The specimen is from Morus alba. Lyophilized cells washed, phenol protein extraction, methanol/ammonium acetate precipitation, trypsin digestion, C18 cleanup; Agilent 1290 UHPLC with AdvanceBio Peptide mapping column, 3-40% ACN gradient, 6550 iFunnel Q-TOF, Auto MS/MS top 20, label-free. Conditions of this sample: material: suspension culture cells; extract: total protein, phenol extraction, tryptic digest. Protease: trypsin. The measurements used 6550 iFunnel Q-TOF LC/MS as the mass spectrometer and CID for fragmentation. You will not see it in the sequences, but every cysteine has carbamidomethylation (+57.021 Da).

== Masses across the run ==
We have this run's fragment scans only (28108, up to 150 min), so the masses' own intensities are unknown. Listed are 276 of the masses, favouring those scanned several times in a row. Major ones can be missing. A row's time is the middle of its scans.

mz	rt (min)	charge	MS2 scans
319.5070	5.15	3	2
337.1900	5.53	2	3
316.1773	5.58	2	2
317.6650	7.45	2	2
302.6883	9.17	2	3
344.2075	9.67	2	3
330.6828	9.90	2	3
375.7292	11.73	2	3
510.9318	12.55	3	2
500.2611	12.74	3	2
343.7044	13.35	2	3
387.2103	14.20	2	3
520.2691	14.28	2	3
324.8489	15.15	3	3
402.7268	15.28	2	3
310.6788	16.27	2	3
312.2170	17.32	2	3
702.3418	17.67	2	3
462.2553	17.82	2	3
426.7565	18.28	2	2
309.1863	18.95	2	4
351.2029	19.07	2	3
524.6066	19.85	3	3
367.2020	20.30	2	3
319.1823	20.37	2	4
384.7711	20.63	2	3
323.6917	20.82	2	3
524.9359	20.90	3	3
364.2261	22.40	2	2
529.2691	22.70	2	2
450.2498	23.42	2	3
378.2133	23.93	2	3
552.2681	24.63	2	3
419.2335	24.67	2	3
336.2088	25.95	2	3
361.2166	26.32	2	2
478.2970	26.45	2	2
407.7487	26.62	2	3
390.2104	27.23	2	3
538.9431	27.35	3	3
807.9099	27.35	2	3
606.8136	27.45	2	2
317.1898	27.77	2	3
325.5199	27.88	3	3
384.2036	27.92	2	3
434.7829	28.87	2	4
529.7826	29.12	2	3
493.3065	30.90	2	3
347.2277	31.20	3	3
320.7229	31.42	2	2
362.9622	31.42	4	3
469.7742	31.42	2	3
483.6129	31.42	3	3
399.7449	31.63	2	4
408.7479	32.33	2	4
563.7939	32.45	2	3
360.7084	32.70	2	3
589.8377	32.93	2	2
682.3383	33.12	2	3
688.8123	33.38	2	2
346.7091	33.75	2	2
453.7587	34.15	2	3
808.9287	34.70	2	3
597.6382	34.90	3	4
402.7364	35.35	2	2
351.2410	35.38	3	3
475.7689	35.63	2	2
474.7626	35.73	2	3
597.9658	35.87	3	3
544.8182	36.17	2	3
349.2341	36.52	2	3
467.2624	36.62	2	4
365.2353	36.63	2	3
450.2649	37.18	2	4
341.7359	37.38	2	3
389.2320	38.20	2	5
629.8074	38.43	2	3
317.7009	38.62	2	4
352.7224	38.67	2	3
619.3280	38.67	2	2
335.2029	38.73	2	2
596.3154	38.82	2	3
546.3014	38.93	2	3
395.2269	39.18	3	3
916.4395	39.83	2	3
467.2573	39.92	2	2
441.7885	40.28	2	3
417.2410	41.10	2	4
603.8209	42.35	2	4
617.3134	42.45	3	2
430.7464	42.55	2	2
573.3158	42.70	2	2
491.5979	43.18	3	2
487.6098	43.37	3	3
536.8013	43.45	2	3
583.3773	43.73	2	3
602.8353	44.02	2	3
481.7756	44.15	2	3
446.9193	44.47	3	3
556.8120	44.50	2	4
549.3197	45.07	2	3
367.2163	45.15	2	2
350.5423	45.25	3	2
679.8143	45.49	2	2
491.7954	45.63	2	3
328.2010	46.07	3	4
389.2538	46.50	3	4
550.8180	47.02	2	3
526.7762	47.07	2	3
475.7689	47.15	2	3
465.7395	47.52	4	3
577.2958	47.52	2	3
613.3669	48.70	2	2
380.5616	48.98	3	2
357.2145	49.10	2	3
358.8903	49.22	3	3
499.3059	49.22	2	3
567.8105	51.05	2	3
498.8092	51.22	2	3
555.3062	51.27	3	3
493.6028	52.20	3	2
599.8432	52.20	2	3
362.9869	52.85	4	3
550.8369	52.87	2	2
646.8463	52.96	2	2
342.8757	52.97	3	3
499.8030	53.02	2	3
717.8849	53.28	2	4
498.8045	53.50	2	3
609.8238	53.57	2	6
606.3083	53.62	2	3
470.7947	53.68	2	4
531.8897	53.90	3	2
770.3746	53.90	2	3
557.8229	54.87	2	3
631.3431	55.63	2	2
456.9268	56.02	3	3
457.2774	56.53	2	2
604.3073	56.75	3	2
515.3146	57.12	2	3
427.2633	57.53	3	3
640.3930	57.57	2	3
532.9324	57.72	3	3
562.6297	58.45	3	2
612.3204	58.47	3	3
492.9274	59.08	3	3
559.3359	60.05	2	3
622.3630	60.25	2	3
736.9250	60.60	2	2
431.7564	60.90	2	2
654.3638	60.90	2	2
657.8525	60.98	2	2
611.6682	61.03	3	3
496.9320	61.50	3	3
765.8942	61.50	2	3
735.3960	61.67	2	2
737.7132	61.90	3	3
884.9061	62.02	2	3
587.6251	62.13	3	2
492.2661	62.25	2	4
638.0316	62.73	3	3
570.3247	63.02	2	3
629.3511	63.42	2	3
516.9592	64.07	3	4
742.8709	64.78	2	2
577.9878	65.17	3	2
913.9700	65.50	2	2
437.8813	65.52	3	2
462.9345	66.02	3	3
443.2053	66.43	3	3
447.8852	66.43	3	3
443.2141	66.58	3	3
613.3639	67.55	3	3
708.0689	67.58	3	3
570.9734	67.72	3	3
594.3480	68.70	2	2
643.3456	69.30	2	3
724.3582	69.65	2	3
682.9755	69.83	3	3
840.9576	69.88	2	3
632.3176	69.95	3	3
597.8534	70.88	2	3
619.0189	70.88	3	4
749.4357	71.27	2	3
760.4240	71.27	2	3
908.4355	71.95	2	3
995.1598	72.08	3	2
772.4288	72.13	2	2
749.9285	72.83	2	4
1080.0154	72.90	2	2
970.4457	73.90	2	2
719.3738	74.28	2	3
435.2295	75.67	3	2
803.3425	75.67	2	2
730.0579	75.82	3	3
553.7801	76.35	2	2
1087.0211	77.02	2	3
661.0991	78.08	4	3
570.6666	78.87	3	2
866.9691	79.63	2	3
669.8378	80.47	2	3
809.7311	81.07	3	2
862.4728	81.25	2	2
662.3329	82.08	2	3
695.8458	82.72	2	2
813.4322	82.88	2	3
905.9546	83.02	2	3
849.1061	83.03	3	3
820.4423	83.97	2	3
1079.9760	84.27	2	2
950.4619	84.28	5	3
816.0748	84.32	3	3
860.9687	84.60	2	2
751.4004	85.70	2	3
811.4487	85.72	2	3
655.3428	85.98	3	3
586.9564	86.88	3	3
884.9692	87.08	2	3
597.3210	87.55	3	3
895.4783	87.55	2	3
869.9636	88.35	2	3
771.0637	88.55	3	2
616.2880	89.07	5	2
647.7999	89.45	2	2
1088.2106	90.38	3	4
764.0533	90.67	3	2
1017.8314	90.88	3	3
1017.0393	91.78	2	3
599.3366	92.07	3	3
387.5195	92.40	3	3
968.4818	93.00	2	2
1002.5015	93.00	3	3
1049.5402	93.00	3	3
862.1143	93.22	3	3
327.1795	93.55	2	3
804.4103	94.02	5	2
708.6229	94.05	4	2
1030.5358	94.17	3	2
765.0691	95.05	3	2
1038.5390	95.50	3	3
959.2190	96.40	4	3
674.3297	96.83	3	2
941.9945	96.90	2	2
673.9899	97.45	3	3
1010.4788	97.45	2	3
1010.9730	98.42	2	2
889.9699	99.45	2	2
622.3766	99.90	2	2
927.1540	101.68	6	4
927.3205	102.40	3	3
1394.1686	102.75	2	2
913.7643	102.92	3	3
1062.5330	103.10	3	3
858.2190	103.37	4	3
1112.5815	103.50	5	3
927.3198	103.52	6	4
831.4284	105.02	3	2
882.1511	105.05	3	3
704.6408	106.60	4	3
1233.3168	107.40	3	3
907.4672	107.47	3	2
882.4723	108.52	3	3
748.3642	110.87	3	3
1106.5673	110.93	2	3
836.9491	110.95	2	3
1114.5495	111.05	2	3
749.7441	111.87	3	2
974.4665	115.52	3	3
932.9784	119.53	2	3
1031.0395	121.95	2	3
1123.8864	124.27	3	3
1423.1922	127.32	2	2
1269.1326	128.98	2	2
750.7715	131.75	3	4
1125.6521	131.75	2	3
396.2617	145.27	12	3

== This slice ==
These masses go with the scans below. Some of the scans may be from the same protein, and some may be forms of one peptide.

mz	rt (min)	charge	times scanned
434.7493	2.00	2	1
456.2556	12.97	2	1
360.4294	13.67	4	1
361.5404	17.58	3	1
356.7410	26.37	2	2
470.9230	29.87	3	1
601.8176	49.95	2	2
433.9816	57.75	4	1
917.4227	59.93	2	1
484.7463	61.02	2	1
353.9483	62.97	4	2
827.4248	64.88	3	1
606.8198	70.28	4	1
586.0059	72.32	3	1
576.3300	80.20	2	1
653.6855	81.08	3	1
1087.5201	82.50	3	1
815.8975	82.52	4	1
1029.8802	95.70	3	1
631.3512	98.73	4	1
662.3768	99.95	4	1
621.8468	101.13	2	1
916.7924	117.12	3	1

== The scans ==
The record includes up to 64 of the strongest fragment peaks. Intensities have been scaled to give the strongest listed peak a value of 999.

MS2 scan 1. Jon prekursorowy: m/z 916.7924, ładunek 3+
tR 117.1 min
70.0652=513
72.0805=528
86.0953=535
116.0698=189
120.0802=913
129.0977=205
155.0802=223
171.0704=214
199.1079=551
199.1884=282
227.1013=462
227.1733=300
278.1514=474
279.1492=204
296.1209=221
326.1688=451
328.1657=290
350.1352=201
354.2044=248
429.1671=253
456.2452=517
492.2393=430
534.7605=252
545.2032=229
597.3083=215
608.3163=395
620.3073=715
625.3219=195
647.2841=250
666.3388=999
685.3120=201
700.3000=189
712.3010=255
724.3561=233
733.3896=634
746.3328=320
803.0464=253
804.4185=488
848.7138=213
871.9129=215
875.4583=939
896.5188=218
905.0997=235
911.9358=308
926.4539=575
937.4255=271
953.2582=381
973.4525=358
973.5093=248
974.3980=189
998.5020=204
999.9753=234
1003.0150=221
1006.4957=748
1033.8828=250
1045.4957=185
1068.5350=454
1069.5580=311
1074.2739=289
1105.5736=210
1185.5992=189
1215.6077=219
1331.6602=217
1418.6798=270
Best match: ILNDPELMAAFSDPEVMAALQDVMK - 0.90
Protein: Hsc70-interacting protein (L484_018995, W9QUF2, Morus notabilis)
Assignments:
mz,ion
278.1514,y2
492.2393,y4
620.3073,y5
733.3896,y6
804.4185,y7
875.4583,y8
1006.4957,y9
1105.5736,y10
1331.6602,y12
666.3388,y12++
911.9358,y17++
227.1733,b2
456.2452,b4
926.4539,b8
1068.5350,b10
1215.6077,b11
199.1079,internal-PE-CO
227.1013,internal-PE
326.1688,internal-PEV
350.1352,internal-FSD
70.0652,imm(P)
72.0805,imm(V)
86.0953,imm(L/I)
120.0802,imm(F)

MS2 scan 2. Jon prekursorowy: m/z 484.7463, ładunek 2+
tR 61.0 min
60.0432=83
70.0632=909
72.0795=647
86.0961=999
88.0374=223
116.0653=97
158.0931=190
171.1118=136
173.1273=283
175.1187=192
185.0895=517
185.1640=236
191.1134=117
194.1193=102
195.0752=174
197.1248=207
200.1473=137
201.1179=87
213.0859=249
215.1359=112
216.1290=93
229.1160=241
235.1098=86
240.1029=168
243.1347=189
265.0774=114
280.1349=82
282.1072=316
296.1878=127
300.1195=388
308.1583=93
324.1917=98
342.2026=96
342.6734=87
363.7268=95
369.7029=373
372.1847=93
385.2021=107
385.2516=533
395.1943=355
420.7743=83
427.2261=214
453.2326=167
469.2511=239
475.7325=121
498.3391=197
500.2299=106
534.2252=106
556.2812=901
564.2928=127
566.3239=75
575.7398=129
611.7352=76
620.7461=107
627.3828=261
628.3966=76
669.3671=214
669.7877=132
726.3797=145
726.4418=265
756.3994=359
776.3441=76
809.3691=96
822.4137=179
Best match: DPSLSFFR - 0.99
Protein: Hsc70-interacting protein (L484_018995, W9QUF2, Morus notabilis)
Assignments:
mz,ion
175.1187,y1
469.2511,y3
556.2812,y4
669.3671,y5
756.3994,y6
427.2261,y7++
213.0859,b2
300.1195,b3
500.2299,b5
158.0931,y1-NH3
369.7029,y6-H2O++
195.0752,b2-H2O
282.1072,b3-H2O
395.1943,b4-H2O
776.3441,b7-H2O
88.0374,a1
185.0895,a2
475.7325,p-H2O++
60.0432,imm(S)
70.0632,imm(P)
86.0961,imm(L/I)

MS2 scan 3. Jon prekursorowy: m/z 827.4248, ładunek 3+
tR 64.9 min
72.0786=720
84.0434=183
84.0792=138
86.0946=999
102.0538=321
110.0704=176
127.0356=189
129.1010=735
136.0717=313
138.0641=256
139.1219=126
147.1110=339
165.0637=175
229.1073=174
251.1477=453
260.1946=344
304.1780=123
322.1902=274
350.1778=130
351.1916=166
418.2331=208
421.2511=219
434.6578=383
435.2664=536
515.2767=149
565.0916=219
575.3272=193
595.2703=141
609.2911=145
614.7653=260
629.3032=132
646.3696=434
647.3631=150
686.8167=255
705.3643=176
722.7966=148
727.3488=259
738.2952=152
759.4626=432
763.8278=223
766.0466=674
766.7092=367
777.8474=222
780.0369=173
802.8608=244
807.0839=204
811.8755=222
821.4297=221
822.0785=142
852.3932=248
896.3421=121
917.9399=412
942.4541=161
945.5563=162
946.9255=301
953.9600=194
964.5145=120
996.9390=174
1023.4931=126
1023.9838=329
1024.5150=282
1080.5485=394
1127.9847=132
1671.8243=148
Best match: LAHLYETGEDKDYSVLASVELK - 0.90
Protein: alpha-mannosidase (L484_008682, W9R0T3, Morus notabilis)
Assignments:
mz,ion
147.1110,y1
260.1946,y2
575.3272,y5
646.3696,y6
759.4626,y7
945.5563,y9
1023.4931,y18++
766.0466,y20+++
322.1902,b3
435.2664,b4
629.3032,b11++
686.8167,b12++
811.8755,b14++
917.9399,b16++
129.1010,y1-H2O
421.2511,y8-NH3++
304.1780,b3-H2O
802.8608,b14-H2O++
852.3932,b15-H2O++
72.0786,imm(V)
84.0434,imm(E-H2O)
84.0792,imm(K-NH3)
86.0946,imm(L/I)
102.0538,imm(E)
110.0704,imm(H)
136.0717,imm(Y)

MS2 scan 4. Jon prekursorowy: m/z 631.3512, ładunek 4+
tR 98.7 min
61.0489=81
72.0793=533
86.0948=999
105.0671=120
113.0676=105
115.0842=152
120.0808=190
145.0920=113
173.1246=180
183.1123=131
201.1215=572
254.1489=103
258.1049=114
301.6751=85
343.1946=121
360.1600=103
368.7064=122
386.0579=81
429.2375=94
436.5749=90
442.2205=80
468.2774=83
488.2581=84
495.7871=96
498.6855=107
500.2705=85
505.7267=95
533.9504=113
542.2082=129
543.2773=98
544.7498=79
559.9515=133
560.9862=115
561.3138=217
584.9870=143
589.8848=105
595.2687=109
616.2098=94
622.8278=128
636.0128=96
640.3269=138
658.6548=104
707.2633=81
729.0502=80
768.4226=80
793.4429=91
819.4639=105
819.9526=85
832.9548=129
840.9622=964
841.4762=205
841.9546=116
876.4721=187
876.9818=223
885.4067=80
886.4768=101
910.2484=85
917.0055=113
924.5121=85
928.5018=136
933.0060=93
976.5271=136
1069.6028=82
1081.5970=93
Best match: VTAADLSLAPK[+43.0058]LYHLDAVLGHFK - 0.35; else something unlisted - 0.65
Protein: Glutathione S-transferase (L484_025426, W9RCX8, Morus notabilis), if the peptide is right
Assignments:
mz,ion
488.2581,y4
886.4768,y8
840.9622,y14++
560.9862,y14+++
933.0060,y16++
976.5271,y17++
201.1215,b2
343.1946,b4
876.4721,b16++
924.5121,y16-NH3++
1081.5970,y19-H2O++
183.1123,b2-H2O
254.1489,b3-H2O
640.3269,b7-H2O
173.1246,a2
258.1049,internal-AAD
72.0793,imm(V)
86.0948,imm(L/I)
120.0808,imm(F)
876.9818,b16++ M+1

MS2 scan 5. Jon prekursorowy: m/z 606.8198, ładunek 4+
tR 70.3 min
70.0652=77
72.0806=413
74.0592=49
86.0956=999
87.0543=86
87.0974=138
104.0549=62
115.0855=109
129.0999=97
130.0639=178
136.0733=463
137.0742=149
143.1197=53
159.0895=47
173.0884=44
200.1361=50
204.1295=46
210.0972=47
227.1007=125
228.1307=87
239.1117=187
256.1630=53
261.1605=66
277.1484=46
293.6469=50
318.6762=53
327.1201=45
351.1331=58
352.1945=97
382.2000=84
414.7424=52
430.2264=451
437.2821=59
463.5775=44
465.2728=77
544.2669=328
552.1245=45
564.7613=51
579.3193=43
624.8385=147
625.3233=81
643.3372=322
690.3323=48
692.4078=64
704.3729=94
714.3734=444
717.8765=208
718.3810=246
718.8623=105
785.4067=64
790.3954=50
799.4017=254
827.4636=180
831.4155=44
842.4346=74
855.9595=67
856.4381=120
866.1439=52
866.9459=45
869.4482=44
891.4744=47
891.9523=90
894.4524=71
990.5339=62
Best match: THLINLSDKPEWYLAVNPEGK - 0.99
Protein: Glutathione S-transferase (L484_025426, W9RCX8, Morus notabilis)
Assignments:
mz,ion
74.0592,y1++
204.1295,y2
430.2264,y4
544.2669,y5
643.3372,y6
714.3734,y7
827.4636,y8
990.5339,y9
866.9459,y15++
239.1117,b2
352.1945,b3
465.2728,b4
579.3193,b5
692.4078,b6
894.4524,b8
624.8385,b11++
717.8765,b12++
799.4017,b13++
855.9595,b14++
891.4744,b15++
129.0999,y1-H2O
625.3233,y6-H2O
790.3954,b13-H2O++
437.2821,a4
200.1361,internal-IN-CO
227.1007,internal-PE
228.1307,internal-IN
70.0652,imm(P)
72.0806,imm(V)
86.0956,imm(L/I)
87.0543,imm(N)
136.0733,imm(Y)
159.0895,imm(W)
87.0974,imm(L/I) M+1
718.3810,b12++ M+1

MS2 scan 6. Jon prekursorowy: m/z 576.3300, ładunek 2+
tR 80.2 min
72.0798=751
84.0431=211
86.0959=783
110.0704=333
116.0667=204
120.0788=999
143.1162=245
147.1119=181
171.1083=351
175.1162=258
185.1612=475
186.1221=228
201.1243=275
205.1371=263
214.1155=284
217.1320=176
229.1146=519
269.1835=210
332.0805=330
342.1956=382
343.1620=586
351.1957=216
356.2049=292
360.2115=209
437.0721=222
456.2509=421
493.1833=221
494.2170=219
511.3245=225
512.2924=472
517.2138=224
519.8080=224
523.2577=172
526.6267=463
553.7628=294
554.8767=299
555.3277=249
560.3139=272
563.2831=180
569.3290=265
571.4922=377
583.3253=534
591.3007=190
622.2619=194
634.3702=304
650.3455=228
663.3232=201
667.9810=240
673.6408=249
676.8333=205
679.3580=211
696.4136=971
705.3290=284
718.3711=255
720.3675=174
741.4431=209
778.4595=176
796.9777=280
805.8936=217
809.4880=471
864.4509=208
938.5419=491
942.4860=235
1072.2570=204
Best match: unknown

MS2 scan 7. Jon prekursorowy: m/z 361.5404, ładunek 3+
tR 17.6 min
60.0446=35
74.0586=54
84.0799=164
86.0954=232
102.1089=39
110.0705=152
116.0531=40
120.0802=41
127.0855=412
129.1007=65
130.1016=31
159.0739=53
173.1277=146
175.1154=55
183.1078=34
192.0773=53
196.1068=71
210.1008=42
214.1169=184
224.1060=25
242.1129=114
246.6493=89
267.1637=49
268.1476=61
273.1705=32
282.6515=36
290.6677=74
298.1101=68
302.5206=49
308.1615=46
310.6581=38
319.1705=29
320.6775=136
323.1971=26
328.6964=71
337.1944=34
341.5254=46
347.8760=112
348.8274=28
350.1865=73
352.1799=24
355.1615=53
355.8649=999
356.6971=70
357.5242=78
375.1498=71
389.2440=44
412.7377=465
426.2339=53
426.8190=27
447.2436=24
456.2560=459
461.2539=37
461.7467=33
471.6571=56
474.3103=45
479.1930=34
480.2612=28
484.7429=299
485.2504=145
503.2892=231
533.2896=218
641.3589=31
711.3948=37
Best match: K[+43.0058]SLAHGGLTR - 0.85; else something unlisted - 0.15
Protein: 40S ribosomal protein S12 (L484_003301, W9RC98, Morus notabilis)
Assignments:
mz,ion
175.1154,y1
389.2440,y3
503.2892,y5
320.6775,y6++
711.3948,y7
412.7377,y8++
456.2560,y9++
290.6677,b5++
319.1705,b6++
447.2436,y9-H2O++
242.1129,b2-NH3
426.2339,b4-NH3
310.6581,b6-NH3++
355.8649,p-NH3+++
60.0446,imm(S)
74.0586,imm(T)
86.0954,imm(L/I)
110.0705,imm(H)

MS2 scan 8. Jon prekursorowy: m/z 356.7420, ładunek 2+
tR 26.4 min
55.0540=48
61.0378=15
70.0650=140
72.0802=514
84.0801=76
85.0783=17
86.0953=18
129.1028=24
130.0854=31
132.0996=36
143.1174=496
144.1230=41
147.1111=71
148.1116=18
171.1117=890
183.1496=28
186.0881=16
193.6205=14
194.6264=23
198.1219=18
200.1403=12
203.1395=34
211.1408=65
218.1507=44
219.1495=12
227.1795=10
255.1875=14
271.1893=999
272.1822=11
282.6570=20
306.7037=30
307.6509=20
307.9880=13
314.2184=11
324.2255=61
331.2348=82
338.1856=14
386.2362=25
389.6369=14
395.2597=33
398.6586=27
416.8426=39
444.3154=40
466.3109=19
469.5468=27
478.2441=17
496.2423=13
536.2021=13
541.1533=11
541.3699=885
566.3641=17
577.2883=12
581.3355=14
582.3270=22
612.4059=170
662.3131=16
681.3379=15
Best match: VAPIIAK isolated at M+1 - 0.99
Protein: Hsc70-interacting protein (L484_018995, W9QUF2, Morus notabilis)
Assignments:
mz,ion
147.1111,y1
218.1507,y2
331.2348,y3
444.3154,y4
541.3699,y5
271.1893,y5++
612.4059,y6
306.7037,y6++
171.1117,b2
129.1028,y1-H2O
130.0854,y1-NH3
200.1403,y2-H2O
143.1174,a2
324.2255,internal-PII
70.0650,imm(P)
72.0802,imm(V)
84.0801,imm(K-NH3)
86.0953,imm(L/I)

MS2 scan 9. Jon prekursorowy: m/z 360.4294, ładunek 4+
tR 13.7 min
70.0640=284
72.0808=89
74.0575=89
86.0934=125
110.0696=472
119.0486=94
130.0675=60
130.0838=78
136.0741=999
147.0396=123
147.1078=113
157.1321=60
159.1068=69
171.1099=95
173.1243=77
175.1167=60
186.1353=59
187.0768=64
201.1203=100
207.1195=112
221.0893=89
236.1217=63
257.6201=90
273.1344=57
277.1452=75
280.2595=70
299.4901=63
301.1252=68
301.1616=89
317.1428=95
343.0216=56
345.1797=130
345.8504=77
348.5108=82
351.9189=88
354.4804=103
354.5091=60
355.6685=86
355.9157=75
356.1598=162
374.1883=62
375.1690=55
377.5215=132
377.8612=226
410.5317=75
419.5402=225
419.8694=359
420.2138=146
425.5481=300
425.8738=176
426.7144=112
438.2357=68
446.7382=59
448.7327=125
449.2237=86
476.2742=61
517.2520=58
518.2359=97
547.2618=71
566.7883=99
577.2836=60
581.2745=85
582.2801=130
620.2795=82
Best match: no confident match

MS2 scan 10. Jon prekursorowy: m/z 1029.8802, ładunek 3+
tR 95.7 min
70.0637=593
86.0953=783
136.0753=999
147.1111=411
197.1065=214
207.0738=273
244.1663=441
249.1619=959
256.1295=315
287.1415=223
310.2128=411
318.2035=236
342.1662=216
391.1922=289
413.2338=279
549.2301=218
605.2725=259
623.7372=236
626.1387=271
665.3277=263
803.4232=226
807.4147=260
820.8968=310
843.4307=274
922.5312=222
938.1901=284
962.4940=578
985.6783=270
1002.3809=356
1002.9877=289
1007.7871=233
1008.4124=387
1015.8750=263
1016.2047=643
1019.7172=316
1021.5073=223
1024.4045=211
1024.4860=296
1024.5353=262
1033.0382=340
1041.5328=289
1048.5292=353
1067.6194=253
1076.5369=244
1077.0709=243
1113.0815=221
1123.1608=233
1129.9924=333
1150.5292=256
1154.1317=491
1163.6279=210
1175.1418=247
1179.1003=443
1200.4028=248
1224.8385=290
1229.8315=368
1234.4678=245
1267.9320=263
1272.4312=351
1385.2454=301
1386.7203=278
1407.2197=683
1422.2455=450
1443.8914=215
Best match: no reliable match

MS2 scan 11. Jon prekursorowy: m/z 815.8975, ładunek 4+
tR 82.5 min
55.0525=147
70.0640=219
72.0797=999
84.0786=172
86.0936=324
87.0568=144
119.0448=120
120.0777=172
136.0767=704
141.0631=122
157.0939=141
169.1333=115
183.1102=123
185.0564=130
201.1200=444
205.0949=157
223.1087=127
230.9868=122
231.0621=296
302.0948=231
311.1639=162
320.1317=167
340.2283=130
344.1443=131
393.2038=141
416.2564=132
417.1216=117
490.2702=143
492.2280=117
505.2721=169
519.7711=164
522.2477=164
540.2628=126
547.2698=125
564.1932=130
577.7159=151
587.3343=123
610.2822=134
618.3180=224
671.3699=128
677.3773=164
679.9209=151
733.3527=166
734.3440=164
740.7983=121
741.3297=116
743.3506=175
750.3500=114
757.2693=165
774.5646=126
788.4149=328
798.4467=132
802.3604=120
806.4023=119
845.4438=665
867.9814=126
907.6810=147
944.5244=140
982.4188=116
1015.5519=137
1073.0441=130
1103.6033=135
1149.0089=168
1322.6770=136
Best match: EVDPVVYNMLHEDPGNVSYSAVGGLSDQIR - 0.90
Protein: 26S protease regulatory subunit S10B-B-like protein (L484_000876, W9S5D2, Morus notabilis)
Assignments:
mz,ion
416.2564,y3
618.3180,y5
788.4149,y7
845.4438,y8
944.5244,y9
1015.5519,y10
344.1443,b3
540.2628,b5
522.2477,b5-H2O
201.1200,a2
70.0640,imm(P)
72.0797,imm(V)
86.0936,imm(L/I)
136.0767,imm(Y)

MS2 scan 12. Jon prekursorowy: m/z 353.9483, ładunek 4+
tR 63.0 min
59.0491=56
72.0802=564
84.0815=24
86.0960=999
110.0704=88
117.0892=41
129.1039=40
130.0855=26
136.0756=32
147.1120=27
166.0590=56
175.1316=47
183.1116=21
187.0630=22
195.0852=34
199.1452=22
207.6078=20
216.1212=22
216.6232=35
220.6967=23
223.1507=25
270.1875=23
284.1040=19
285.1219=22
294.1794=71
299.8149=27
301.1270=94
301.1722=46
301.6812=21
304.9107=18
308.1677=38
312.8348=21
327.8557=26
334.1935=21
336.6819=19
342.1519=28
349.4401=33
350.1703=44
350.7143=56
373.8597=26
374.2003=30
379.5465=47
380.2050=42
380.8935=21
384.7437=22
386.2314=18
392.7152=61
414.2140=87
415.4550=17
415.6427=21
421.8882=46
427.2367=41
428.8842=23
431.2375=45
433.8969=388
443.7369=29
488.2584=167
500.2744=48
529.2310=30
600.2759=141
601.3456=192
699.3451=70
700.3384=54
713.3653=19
Best match: LYHLDAVLGHFK - 0.99
Protein: Glutathione S-transferase (L484_025426, W9RCX8, Morus notabilis)
Assignments:
mz,ion
147.1120,y1
294.1794,y2
431.2375,y3
216.1212,y3++
488.2584,y4
601.3456,y5
301.1722,y5++
350.7143,y6++
386.2314,y7++
443.7369,y8++
500.2744,y9++
379.5465,y10+++
433.8969,y11+++
414.2140,b3
207.6078,b3++
713.3653,b6
130.0855,y1-NH3
349.4401,p-H2O++++
195.0852,internal-GH
301.1270,internal-YH
308.1677,internal-LGH
342.1519,internal-GHF
72.0802,imm(V)
84.0815,imm(K-NH3)
86.0960,imm(L/I)
110.0704,imm(H)
136.0756,imm(Y)

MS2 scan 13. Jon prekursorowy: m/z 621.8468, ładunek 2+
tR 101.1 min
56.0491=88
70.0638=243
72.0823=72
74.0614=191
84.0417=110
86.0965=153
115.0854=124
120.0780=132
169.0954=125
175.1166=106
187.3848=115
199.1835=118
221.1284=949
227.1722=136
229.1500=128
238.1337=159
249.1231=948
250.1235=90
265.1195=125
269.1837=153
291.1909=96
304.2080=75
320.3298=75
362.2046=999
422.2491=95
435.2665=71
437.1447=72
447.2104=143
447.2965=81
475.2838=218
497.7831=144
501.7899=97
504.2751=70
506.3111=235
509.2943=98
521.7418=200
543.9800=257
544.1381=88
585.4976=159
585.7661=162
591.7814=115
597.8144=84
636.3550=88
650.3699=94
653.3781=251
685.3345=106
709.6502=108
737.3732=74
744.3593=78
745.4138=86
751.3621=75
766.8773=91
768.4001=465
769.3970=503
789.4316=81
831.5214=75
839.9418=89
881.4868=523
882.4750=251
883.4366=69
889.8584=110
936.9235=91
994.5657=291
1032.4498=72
Best match: TFLIDFAFLR - 0.99
Protein: alpha-mannosidase (L484_008682, W9R0T3, Morus notabilis)
Assignments:
mz,ion
175.1166,y1
435.2665,y3
506.3111,y4
653.3781,y5
768.4001,y6
881.4868,y7
994.5657,y8
497.7831,y8++
249.1231,b2
362.2046,b3
475.2838,b4
737.3732,b6
636.3550,y5-NH3
751.3621,y6-NH3
74.0614,a1
221.1284,a2
447.2965,a4
227.1722,internal-LI
86.0965,imm(L/I)
120.0780,imm(F)

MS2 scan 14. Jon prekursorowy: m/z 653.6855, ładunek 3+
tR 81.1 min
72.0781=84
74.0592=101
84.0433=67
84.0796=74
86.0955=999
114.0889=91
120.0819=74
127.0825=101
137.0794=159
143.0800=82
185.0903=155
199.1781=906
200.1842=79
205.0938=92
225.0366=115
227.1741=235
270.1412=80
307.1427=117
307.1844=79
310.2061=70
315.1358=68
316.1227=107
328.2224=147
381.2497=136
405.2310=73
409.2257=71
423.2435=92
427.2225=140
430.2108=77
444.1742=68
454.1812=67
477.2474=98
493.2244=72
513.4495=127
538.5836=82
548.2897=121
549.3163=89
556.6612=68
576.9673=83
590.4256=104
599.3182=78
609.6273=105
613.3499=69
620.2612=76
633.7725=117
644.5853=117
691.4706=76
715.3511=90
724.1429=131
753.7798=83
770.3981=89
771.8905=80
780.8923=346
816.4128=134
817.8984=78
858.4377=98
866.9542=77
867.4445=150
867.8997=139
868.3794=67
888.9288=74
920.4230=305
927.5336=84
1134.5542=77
Best match: LITAPSAK[+43.0058]TLGEWAGLCK - 0.75; else something unlisted - 0.25
Protein: 40S ribosomal protein S12 (L484_003301, W9RC98, Morus notabilis), if the peptide is right
Assignments:
mz,ion
74.0592,y1++
307.1427,y2
477.2474,y4
548.2897,y5
920.4230,y8
1134.5542,y10
780.8923,y14++
816.4128,y15++
227.1741,b2
328.2224,b3
613.3499,b12++
770.3981,b15++
771.8905,y14-H2O++
858.4377,y16-NH3++
381.2497,b4-H2O
199.1781,a2
185.0903,internal-PS
84.0433,imm(E-H2O)
84.0796,imm(K-NH3)
86.0955,imm(L/I)

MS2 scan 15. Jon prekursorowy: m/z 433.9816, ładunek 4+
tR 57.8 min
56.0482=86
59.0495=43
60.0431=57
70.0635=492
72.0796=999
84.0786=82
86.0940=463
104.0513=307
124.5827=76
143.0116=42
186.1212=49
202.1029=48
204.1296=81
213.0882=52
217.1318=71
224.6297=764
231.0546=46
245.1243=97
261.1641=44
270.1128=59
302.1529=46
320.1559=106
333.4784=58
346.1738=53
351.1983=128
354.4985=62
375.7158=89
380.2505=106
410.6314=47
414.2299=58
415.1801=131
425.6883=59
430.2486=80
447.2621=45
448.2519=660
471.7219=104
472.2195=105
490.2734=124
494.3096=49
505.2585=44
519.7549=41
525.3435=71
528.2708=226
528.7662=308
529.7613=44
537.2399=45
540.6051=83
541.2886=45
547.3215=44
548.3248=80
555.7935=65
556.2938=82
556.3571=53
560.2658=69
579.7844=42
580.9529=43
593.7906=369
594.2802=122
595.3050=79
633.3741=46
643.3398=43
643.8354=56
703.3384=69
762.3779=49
Best match: LPDNLHHDIMVPFGK - 0.90
Protein: RNA polymerase II subunit 5-mediating-like protein (L484_010330, W9QYL8, Morus notabilis)
Assignments:
mz,ion
204.1296,y2
351.1983,y3
448.2519,y4
224.6297,y4++
547.3215,y5
540.6051,y14+++
471.7219,b8++
528.2708,b9++
593.7906,b10++
186.1212,y2-H2O
519.7549,b9-NH3++
70.0635,imm(P)
72.0796,imm(V)
86.0940,imm(L/I)
104.0513,imm(M)
472.2195,b8++ M+1

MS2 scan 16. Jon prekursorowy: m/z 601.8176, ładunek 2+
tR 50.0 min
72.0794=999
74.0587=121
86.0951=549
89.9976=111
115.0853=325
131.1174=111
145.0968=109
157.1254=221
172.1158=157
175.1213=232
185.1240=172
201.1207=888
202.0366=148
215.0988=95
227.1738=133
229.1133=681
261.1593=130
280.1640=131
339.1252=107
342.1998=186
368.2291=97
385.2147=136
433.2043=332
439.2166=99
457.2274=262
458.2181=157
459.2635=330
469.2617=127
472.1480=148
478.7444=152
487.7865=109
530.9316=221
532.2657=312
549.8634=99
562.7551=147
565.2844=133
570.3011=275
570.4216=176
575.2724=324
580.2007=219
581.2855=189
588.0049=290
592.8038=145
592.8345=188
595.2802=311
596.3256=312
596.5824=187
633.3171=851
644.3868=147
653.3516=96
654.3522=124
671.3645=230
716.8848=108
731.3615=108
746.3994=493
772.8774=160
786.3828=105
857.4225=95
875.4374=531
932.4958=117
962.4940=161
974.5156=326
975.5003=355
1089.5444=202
Best match: LDVELTVEER - 0.99
Protein: 14-3-3-like protein B (L484_005788, W9S924, Morus notabilis)
Assignments:
mz,ion
175.1213,y1
433.2043,y3
532.2657,y4
633.3171,y5
746.3994,y6
875.4374,y7
974.5156,y8
1089.5444,y9
457.2274,b4
671.3645,b6
857.4225,y7-H2O
439.2166,b4-H2O
653.3516,b6-H2O
201.1207,a2
592.8038,p-H2O++
342.1998,internal-VEL
72.0794,imm(V)
74.0587,imm(T)
86.0951,imm(L/I)

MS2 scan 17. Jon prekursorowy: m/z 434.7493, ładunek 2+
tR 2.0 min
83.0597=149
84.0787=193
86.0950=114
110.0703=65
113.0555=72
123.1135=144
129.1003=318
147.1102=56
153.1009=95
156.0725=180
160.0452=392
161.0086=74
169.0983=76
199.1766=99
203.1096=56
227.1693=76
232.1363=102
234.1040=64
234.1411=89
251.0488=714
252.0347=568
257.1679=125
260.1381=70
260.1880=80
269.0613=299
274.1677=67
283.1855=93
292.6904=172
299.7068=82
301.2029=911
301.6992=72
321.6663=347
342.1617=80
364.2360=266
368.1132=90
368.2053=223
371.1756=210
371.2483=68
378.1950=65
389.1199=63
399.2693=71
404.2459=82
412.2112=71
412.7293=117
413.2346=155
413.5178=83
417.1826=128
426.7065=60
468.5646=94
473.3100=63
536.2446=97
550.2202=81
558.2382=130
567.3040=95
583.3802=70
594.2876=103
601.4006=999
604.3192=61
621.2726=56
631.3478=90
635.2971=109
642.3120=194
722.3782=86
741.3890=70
Best match: LLHDDKK - 0.75; else something unlisted - 0.25
Protein: alpha-mannosidase (L484_008682, W9R0T3, Morus notabilis), if the peptide is right
Assignments:
mz,ion
147.1102,y1
642.3120,y5
321.6663,y5++
364.2360,b3
594.2876,b5
722.3782,b6
129.1003,y1-H2O
199.1766,a2
86.0950,imm(L/I)
110.0703,imm(H)

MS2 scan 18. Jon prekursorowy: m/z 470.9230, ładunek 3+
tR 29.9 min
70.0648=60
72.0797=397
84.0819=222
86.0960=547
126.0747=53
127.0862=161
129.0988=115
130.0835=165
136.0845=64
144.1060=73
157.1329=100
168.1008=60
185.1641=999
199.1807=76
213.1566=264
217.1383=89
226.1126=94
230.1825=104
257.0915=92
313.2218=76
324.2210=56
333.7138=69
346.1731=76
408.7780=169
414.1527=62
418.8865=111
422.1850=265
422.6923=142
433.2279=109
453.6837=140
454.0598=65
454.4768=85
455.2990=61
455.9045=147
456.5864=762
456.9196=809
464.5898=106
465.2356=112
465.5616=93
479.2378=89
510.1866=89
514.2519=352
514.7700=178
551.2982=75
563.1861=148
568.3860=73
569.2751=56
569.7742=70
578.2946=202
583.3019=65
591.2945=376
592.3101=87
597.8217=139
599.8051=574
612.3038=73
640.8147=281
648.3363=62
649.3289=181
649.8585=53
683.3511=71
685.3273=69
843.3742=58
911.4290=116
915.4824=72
Best match: LVK[+43.0058]ALCADHNVK - 0.90
Protein: 40S ribosomal protein S12 (L484_003301, W9RC98, Morus notabilis)
Assignments:
mz,ion
612.3038,y5
683.3511,y6
843.3742,y7
422.1850,y7++
514.2519,y9++
599.8051,y10++
649.3289,y11++
433.2279,y11+++
213.1566,b2
455.2990,b4
568.3860,b5
583.3019,b10++
591.2945,y10-NH3++
640.8147,y11-NH3++
185.1641,a2
72.0797,imm(V)
84.0819,imm(K-NH3)
86.0960,imm(L/I)

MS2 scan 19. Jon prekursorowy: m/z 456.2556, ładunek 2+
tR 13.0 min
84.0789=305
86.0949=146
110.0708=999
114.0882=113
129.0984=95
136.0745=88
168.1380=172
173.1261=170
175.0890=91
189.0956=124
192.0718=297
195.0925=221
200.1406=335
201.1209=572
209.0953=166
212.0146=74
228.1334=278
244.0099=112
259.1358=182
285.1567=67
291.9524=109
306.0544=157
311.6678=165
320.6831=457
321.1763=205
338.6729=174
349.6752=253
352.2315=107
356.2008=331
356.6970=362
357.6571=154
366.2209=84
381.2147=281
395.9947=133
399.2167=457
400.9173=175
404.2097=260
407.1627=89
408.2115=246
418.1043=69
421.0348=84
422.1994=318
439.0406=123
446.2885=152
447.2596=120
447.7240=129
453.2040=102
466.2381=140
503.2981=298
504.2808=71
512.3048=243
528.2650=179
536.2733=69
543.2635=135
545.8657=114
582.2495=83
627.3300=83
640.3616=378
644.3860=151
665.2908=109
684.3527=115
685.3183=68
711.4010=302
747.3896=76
Compared with scan 7, the neutral mass is about 171.10 Da lighter. The peaks in common include that scan's y5, y6++ and y7.
Best match: SLAHGGLTR - 0.90
Protein: 40S ribosomal protein S12 (L484_003301, W9RC98, Morus notabilis)
Assignments:
mz,ion
503.2981,y5
640.3616,y6
320.6831,y6++
711.4010,y7
356.2008,y7++
201.1209,b2
466.2381,b5
259.1358,y2-NH3
173.1261,a2
447.2596,p-H2O++
86.0949,imm(L/I)
110.0708,imm(H)

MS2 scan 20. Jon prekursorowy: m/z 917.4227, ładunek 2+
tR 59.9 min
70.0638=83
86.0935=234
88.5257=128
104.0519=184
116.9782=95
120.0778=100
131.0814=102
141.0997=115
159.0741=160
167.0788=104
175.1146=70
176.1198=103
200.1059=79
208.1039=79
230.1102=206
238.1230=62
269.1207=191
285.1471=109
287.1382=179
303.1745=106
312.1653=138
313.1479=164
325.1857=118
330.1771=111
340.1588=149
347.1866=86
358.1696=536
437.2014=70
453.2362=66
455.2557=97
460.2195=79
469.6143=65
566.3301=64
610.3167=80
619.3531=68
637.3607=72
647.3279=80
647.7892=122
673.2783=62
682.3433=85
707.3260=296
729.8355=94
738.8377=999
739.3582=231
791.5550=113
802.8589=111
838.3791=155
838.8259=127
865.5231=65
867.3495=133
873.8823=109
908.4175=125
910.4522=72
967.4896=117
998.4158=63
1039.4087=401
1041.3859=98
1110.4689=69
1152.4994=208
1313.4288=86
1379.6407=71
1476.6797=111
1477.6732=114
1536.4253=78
Best match: SAAGAPNLLGDCPFCQR - 0.99
Protein: Glutathione S-transferase (L484_025426, W9RCX8, Morus notabilis)
Assignments:
mz,ion
175.1146,y1
303.1745,y2
707.3260,y5
867.3495,y6
1039.4087,y8
1152.4994,y9
1379.6407,y11
1476.6797,y12
738.8377,y12++
802.8589,y14++
838.3791,y15++
159.0741,b2
230.1102,b3
287.1382,b4
358.1696,b5
682.3433,b8
967.4896,b11
729.8355,y12-H2O++
269.1207,b4-H2O
340.1588,b5-H2O
1110.4689,b12-NH3
131.0814,a2
330.1771,a5
908.4175,p-H2O++
325.1857,internal-PNL
610.3167,internal-PNLLGD
70.0638,imm(P)
86.0935,imm(L/I)
120.0778,imm(F)
1477.6732,y12 M+1

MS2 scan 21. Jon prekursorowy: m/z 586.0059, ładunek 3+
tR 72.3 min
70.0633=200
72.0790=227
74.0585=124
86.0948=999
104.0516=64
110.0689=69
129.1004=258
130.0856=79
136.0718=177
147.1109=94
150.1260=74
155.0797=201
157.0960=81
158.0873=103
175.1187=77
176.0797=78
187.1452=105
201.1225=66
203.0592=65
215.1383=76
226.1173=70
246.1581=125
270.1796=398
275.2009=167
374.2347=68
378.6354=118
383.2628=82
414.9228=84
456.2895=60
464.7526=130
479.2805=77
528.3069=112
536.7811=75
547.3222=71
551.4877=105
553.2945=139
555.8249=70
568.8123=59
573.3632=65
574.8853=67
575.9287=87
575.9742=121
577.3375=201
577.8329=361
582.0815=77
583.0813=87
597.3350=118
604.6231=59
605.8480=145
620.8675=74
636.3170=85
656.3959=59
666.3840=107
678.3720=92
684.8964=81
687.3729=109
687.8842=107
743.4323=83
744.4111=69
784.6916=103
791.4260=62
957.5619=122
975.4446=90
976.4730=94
Best match: GVLLYGPPGTGK[+43.0058]TLLAR - 0.75; else something unlisted - 0.25
Protein: 26S protease regulatory subunit S10B-B-like protein (L484_000876, W9S5D2, Morus notabilis), if the peptide is right
Assignments:
mz,ion
175.1187,y1
246.1581,y2
573.3632,y5
577.3375,y11++
605.8480,y12++
687.3729,y13++
157.0960,b2
270.1796,b3
383.2628,b4
568.8123,y11-NH3++
597.3350,y12-NH3++
678.3720,y13-H2O++
528.3069,b5-H2O
129.1004,a2
70.0633,imm(P)
72.0790,imm(V)
74.0585,imm(T)
86.0948,imm(L/I)

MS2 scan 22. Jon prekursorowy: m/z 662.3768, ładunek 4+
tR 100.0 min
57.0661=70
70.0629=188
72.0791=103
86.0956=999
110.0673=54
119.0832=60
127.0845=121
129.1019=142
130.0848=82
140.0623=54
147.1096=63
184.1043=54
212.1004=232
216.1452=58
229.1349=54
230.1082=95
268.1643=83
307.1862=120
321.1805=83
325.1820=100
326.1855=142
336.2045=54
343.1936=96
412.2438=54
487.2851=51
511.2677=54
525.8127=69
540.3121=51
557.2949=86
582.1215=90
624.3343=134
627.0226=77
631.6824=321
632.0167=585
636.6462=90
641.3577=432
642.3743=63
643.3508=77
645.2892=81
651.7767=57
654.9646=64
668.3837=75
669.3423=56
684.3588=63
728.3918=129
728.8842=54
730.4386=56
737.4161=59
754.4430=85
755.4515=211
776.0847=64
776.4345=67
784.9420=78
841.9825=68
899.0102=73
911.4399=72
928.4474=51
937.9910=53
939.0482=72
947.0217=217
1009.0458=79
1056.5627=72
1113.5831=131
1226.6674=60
Best match: none found

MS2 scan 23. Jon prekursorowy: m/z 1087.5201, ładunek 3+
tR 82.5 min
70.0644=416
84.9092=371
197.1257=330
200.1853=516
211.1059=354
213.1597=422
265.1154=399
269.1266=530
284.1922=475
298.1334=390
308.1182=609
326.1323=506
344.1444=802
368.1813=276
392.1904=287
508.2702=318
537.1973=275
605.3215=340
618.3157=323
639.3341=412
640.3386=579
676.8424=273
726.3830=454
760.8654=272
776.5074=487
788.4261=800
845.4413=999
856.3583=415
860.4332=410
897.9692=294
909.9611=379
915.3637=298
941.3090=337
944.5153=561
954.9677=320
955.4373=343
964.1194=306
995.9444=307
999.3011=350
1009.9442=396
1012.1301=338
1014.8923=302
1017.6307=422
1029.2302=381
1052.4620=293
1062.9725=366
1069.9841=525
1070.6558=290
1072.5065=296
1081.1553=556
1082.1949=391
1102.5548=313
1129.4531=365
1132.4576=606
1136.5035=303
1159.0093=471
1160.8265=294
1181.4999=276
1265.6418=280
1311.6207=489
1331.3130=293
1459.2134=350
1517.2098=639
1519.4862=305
Same neutral mass as scan 11, at another charge and at about the same time. Recurring here: that scan's b3, y5, y7, y8 and y9.
Best match: EVDPVVYNMLHEDPGNVSYSAVGGLSDQIR - 0.90
Protein: 26S protease regulatory subunit S10B-B-like protein (L484_000876, W9S5D2, Morus notabilis)
Assignments:
mz,ion
618.3157,y5
788.4261,y7
845.4413,y8
944.5153,y9
508.2702,y10++
1265.6418,y12
676.8424,y13++
726.3830,y14++
860.4332,y17++
1311.6207,y24++
1459.2134,y27++
344.1444,b3
639.3341,b6
1159.0093,b21++
211.1059,b2-H2O
326.1323,b3-H2O
70.0644,imm(P)

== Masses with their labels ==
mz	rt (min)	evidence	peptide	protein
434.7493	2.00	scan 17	LLHDDKK (uncertain)	alpha-mannosidase (W9R0T3), if the peptide is right
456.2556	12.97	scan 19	SLAHGGLTR	40S ribosomal protein S12 (W9RC98)
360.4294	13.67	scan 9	unknown	-
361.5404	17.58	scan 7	K[+43.0058]SLAHGGLTR	40S ribosomal protein S12 (W9RC98)
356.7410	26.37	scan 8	VAPIIAK isolated at M+1	Hsc70-interacting protein (W9QUF2)
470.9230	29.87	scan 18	LVK[+43.0058]ALCADHNVK	40S ribosomal protein S12 (W9RC98)
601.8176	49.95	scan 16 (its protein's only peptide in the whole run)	LDVELTVEER	14-3-3-like protein B (W9S924) (rests on one peptide)
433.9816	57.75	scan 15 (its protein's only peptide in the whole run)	LPDNLHHDIMVPFGK	RNA polymerase II subunit 5-mediating-like protein (W9QYL8) (rests on one peptide)
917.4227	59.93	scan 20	SAAGAPNLLGDCPFCQR	Glutathione S-transferase (W9RCX8)
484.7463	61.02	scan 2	DPSLSFFR	Hsc70-interacting protein (W9QUF2)
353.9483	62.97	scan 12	LYHLDAVLGHFK	Glutathione S-transferase (W9RCX8)
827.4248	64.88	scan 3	LAHLYETGEDKDYSVLASVELK	alpha-mannosidase (W9R0T3)
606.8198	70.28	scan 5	THLINLSDKPEWYLAVNPEGK	Glutathione S-transferase (W9RCX8)
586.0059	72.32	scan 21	GVLLYGPPGTGK[+43.0058]TLLAR (uncertain)	26S protease regulatory subunit S10B-B-like protein (W9S5D2), if the peptide is right
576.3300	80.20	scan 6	unknown	-
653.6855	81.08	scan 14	LITAPSAK[+43.0058]TLGEWAGLCK (uncertain)	40S ribosomal protein S12 (W9RC98), if the peptide is right
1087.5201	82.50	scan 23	EVDPVVYNMLHEDPGNVSYSAVGGLSDQIR	26S protease regulatory subunit S10B-B-like protein (W9S5D2)
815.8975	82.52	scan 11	EVDPVVYNMLHEDPGNVSYSAVGGLSDQIR	26S protease regulatory subunit S10B-B-like protein (W9S5D2)
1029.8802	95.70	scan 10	unknown	-
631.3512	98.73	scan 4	VTAADLSLAPK[+43.0058]LYHLDAVLGHFK (only a guess)	Glutathione S-transferase (W9RCX8), if the peptide is right
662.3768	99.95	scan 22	unknown	-
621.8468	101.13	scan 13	TFLIDFAFLR	alpha-mannosidase (W9R0T3)
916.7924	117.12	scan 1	ILNDPELMAAFSDPEVMAALQDVMK	Hsc70-interacting protein (W9QUF2)

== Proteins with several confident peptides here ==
- Scans 1, 2 and 8: 3 peptides of Hsc70-interacting protein (L484_018995, W9QUF2, Morus notabilis). These scans cover residues 25-32, 330-354 and 368-374 of its 383 residues.
- Scans 3 and 13: 2 peptides of alpha-mannosidase (L484_008682, W9R0T3, Morus notabilis). These scans cover residues 793-814 and 878-887 of its 891 residues. Scan 17 may belong here too.
- Scans 5, 12 and 20: 3 peptides of Glutathione S-transferase (L484_025426, W9RCX8, Morus notabilis). These scans cover residues 9-25, 39-59 and 157-168 of its 242 residues. Scan 4 may belong here too.
- Scans 7, 18 and 19: 3 peptides of 40S ribosomal protein S12 (L484_003301, W9RC98, Morus notabilis). These scans cover residues 13-22 and 53-64 of its 120 residues. Scan 14 may belong here too.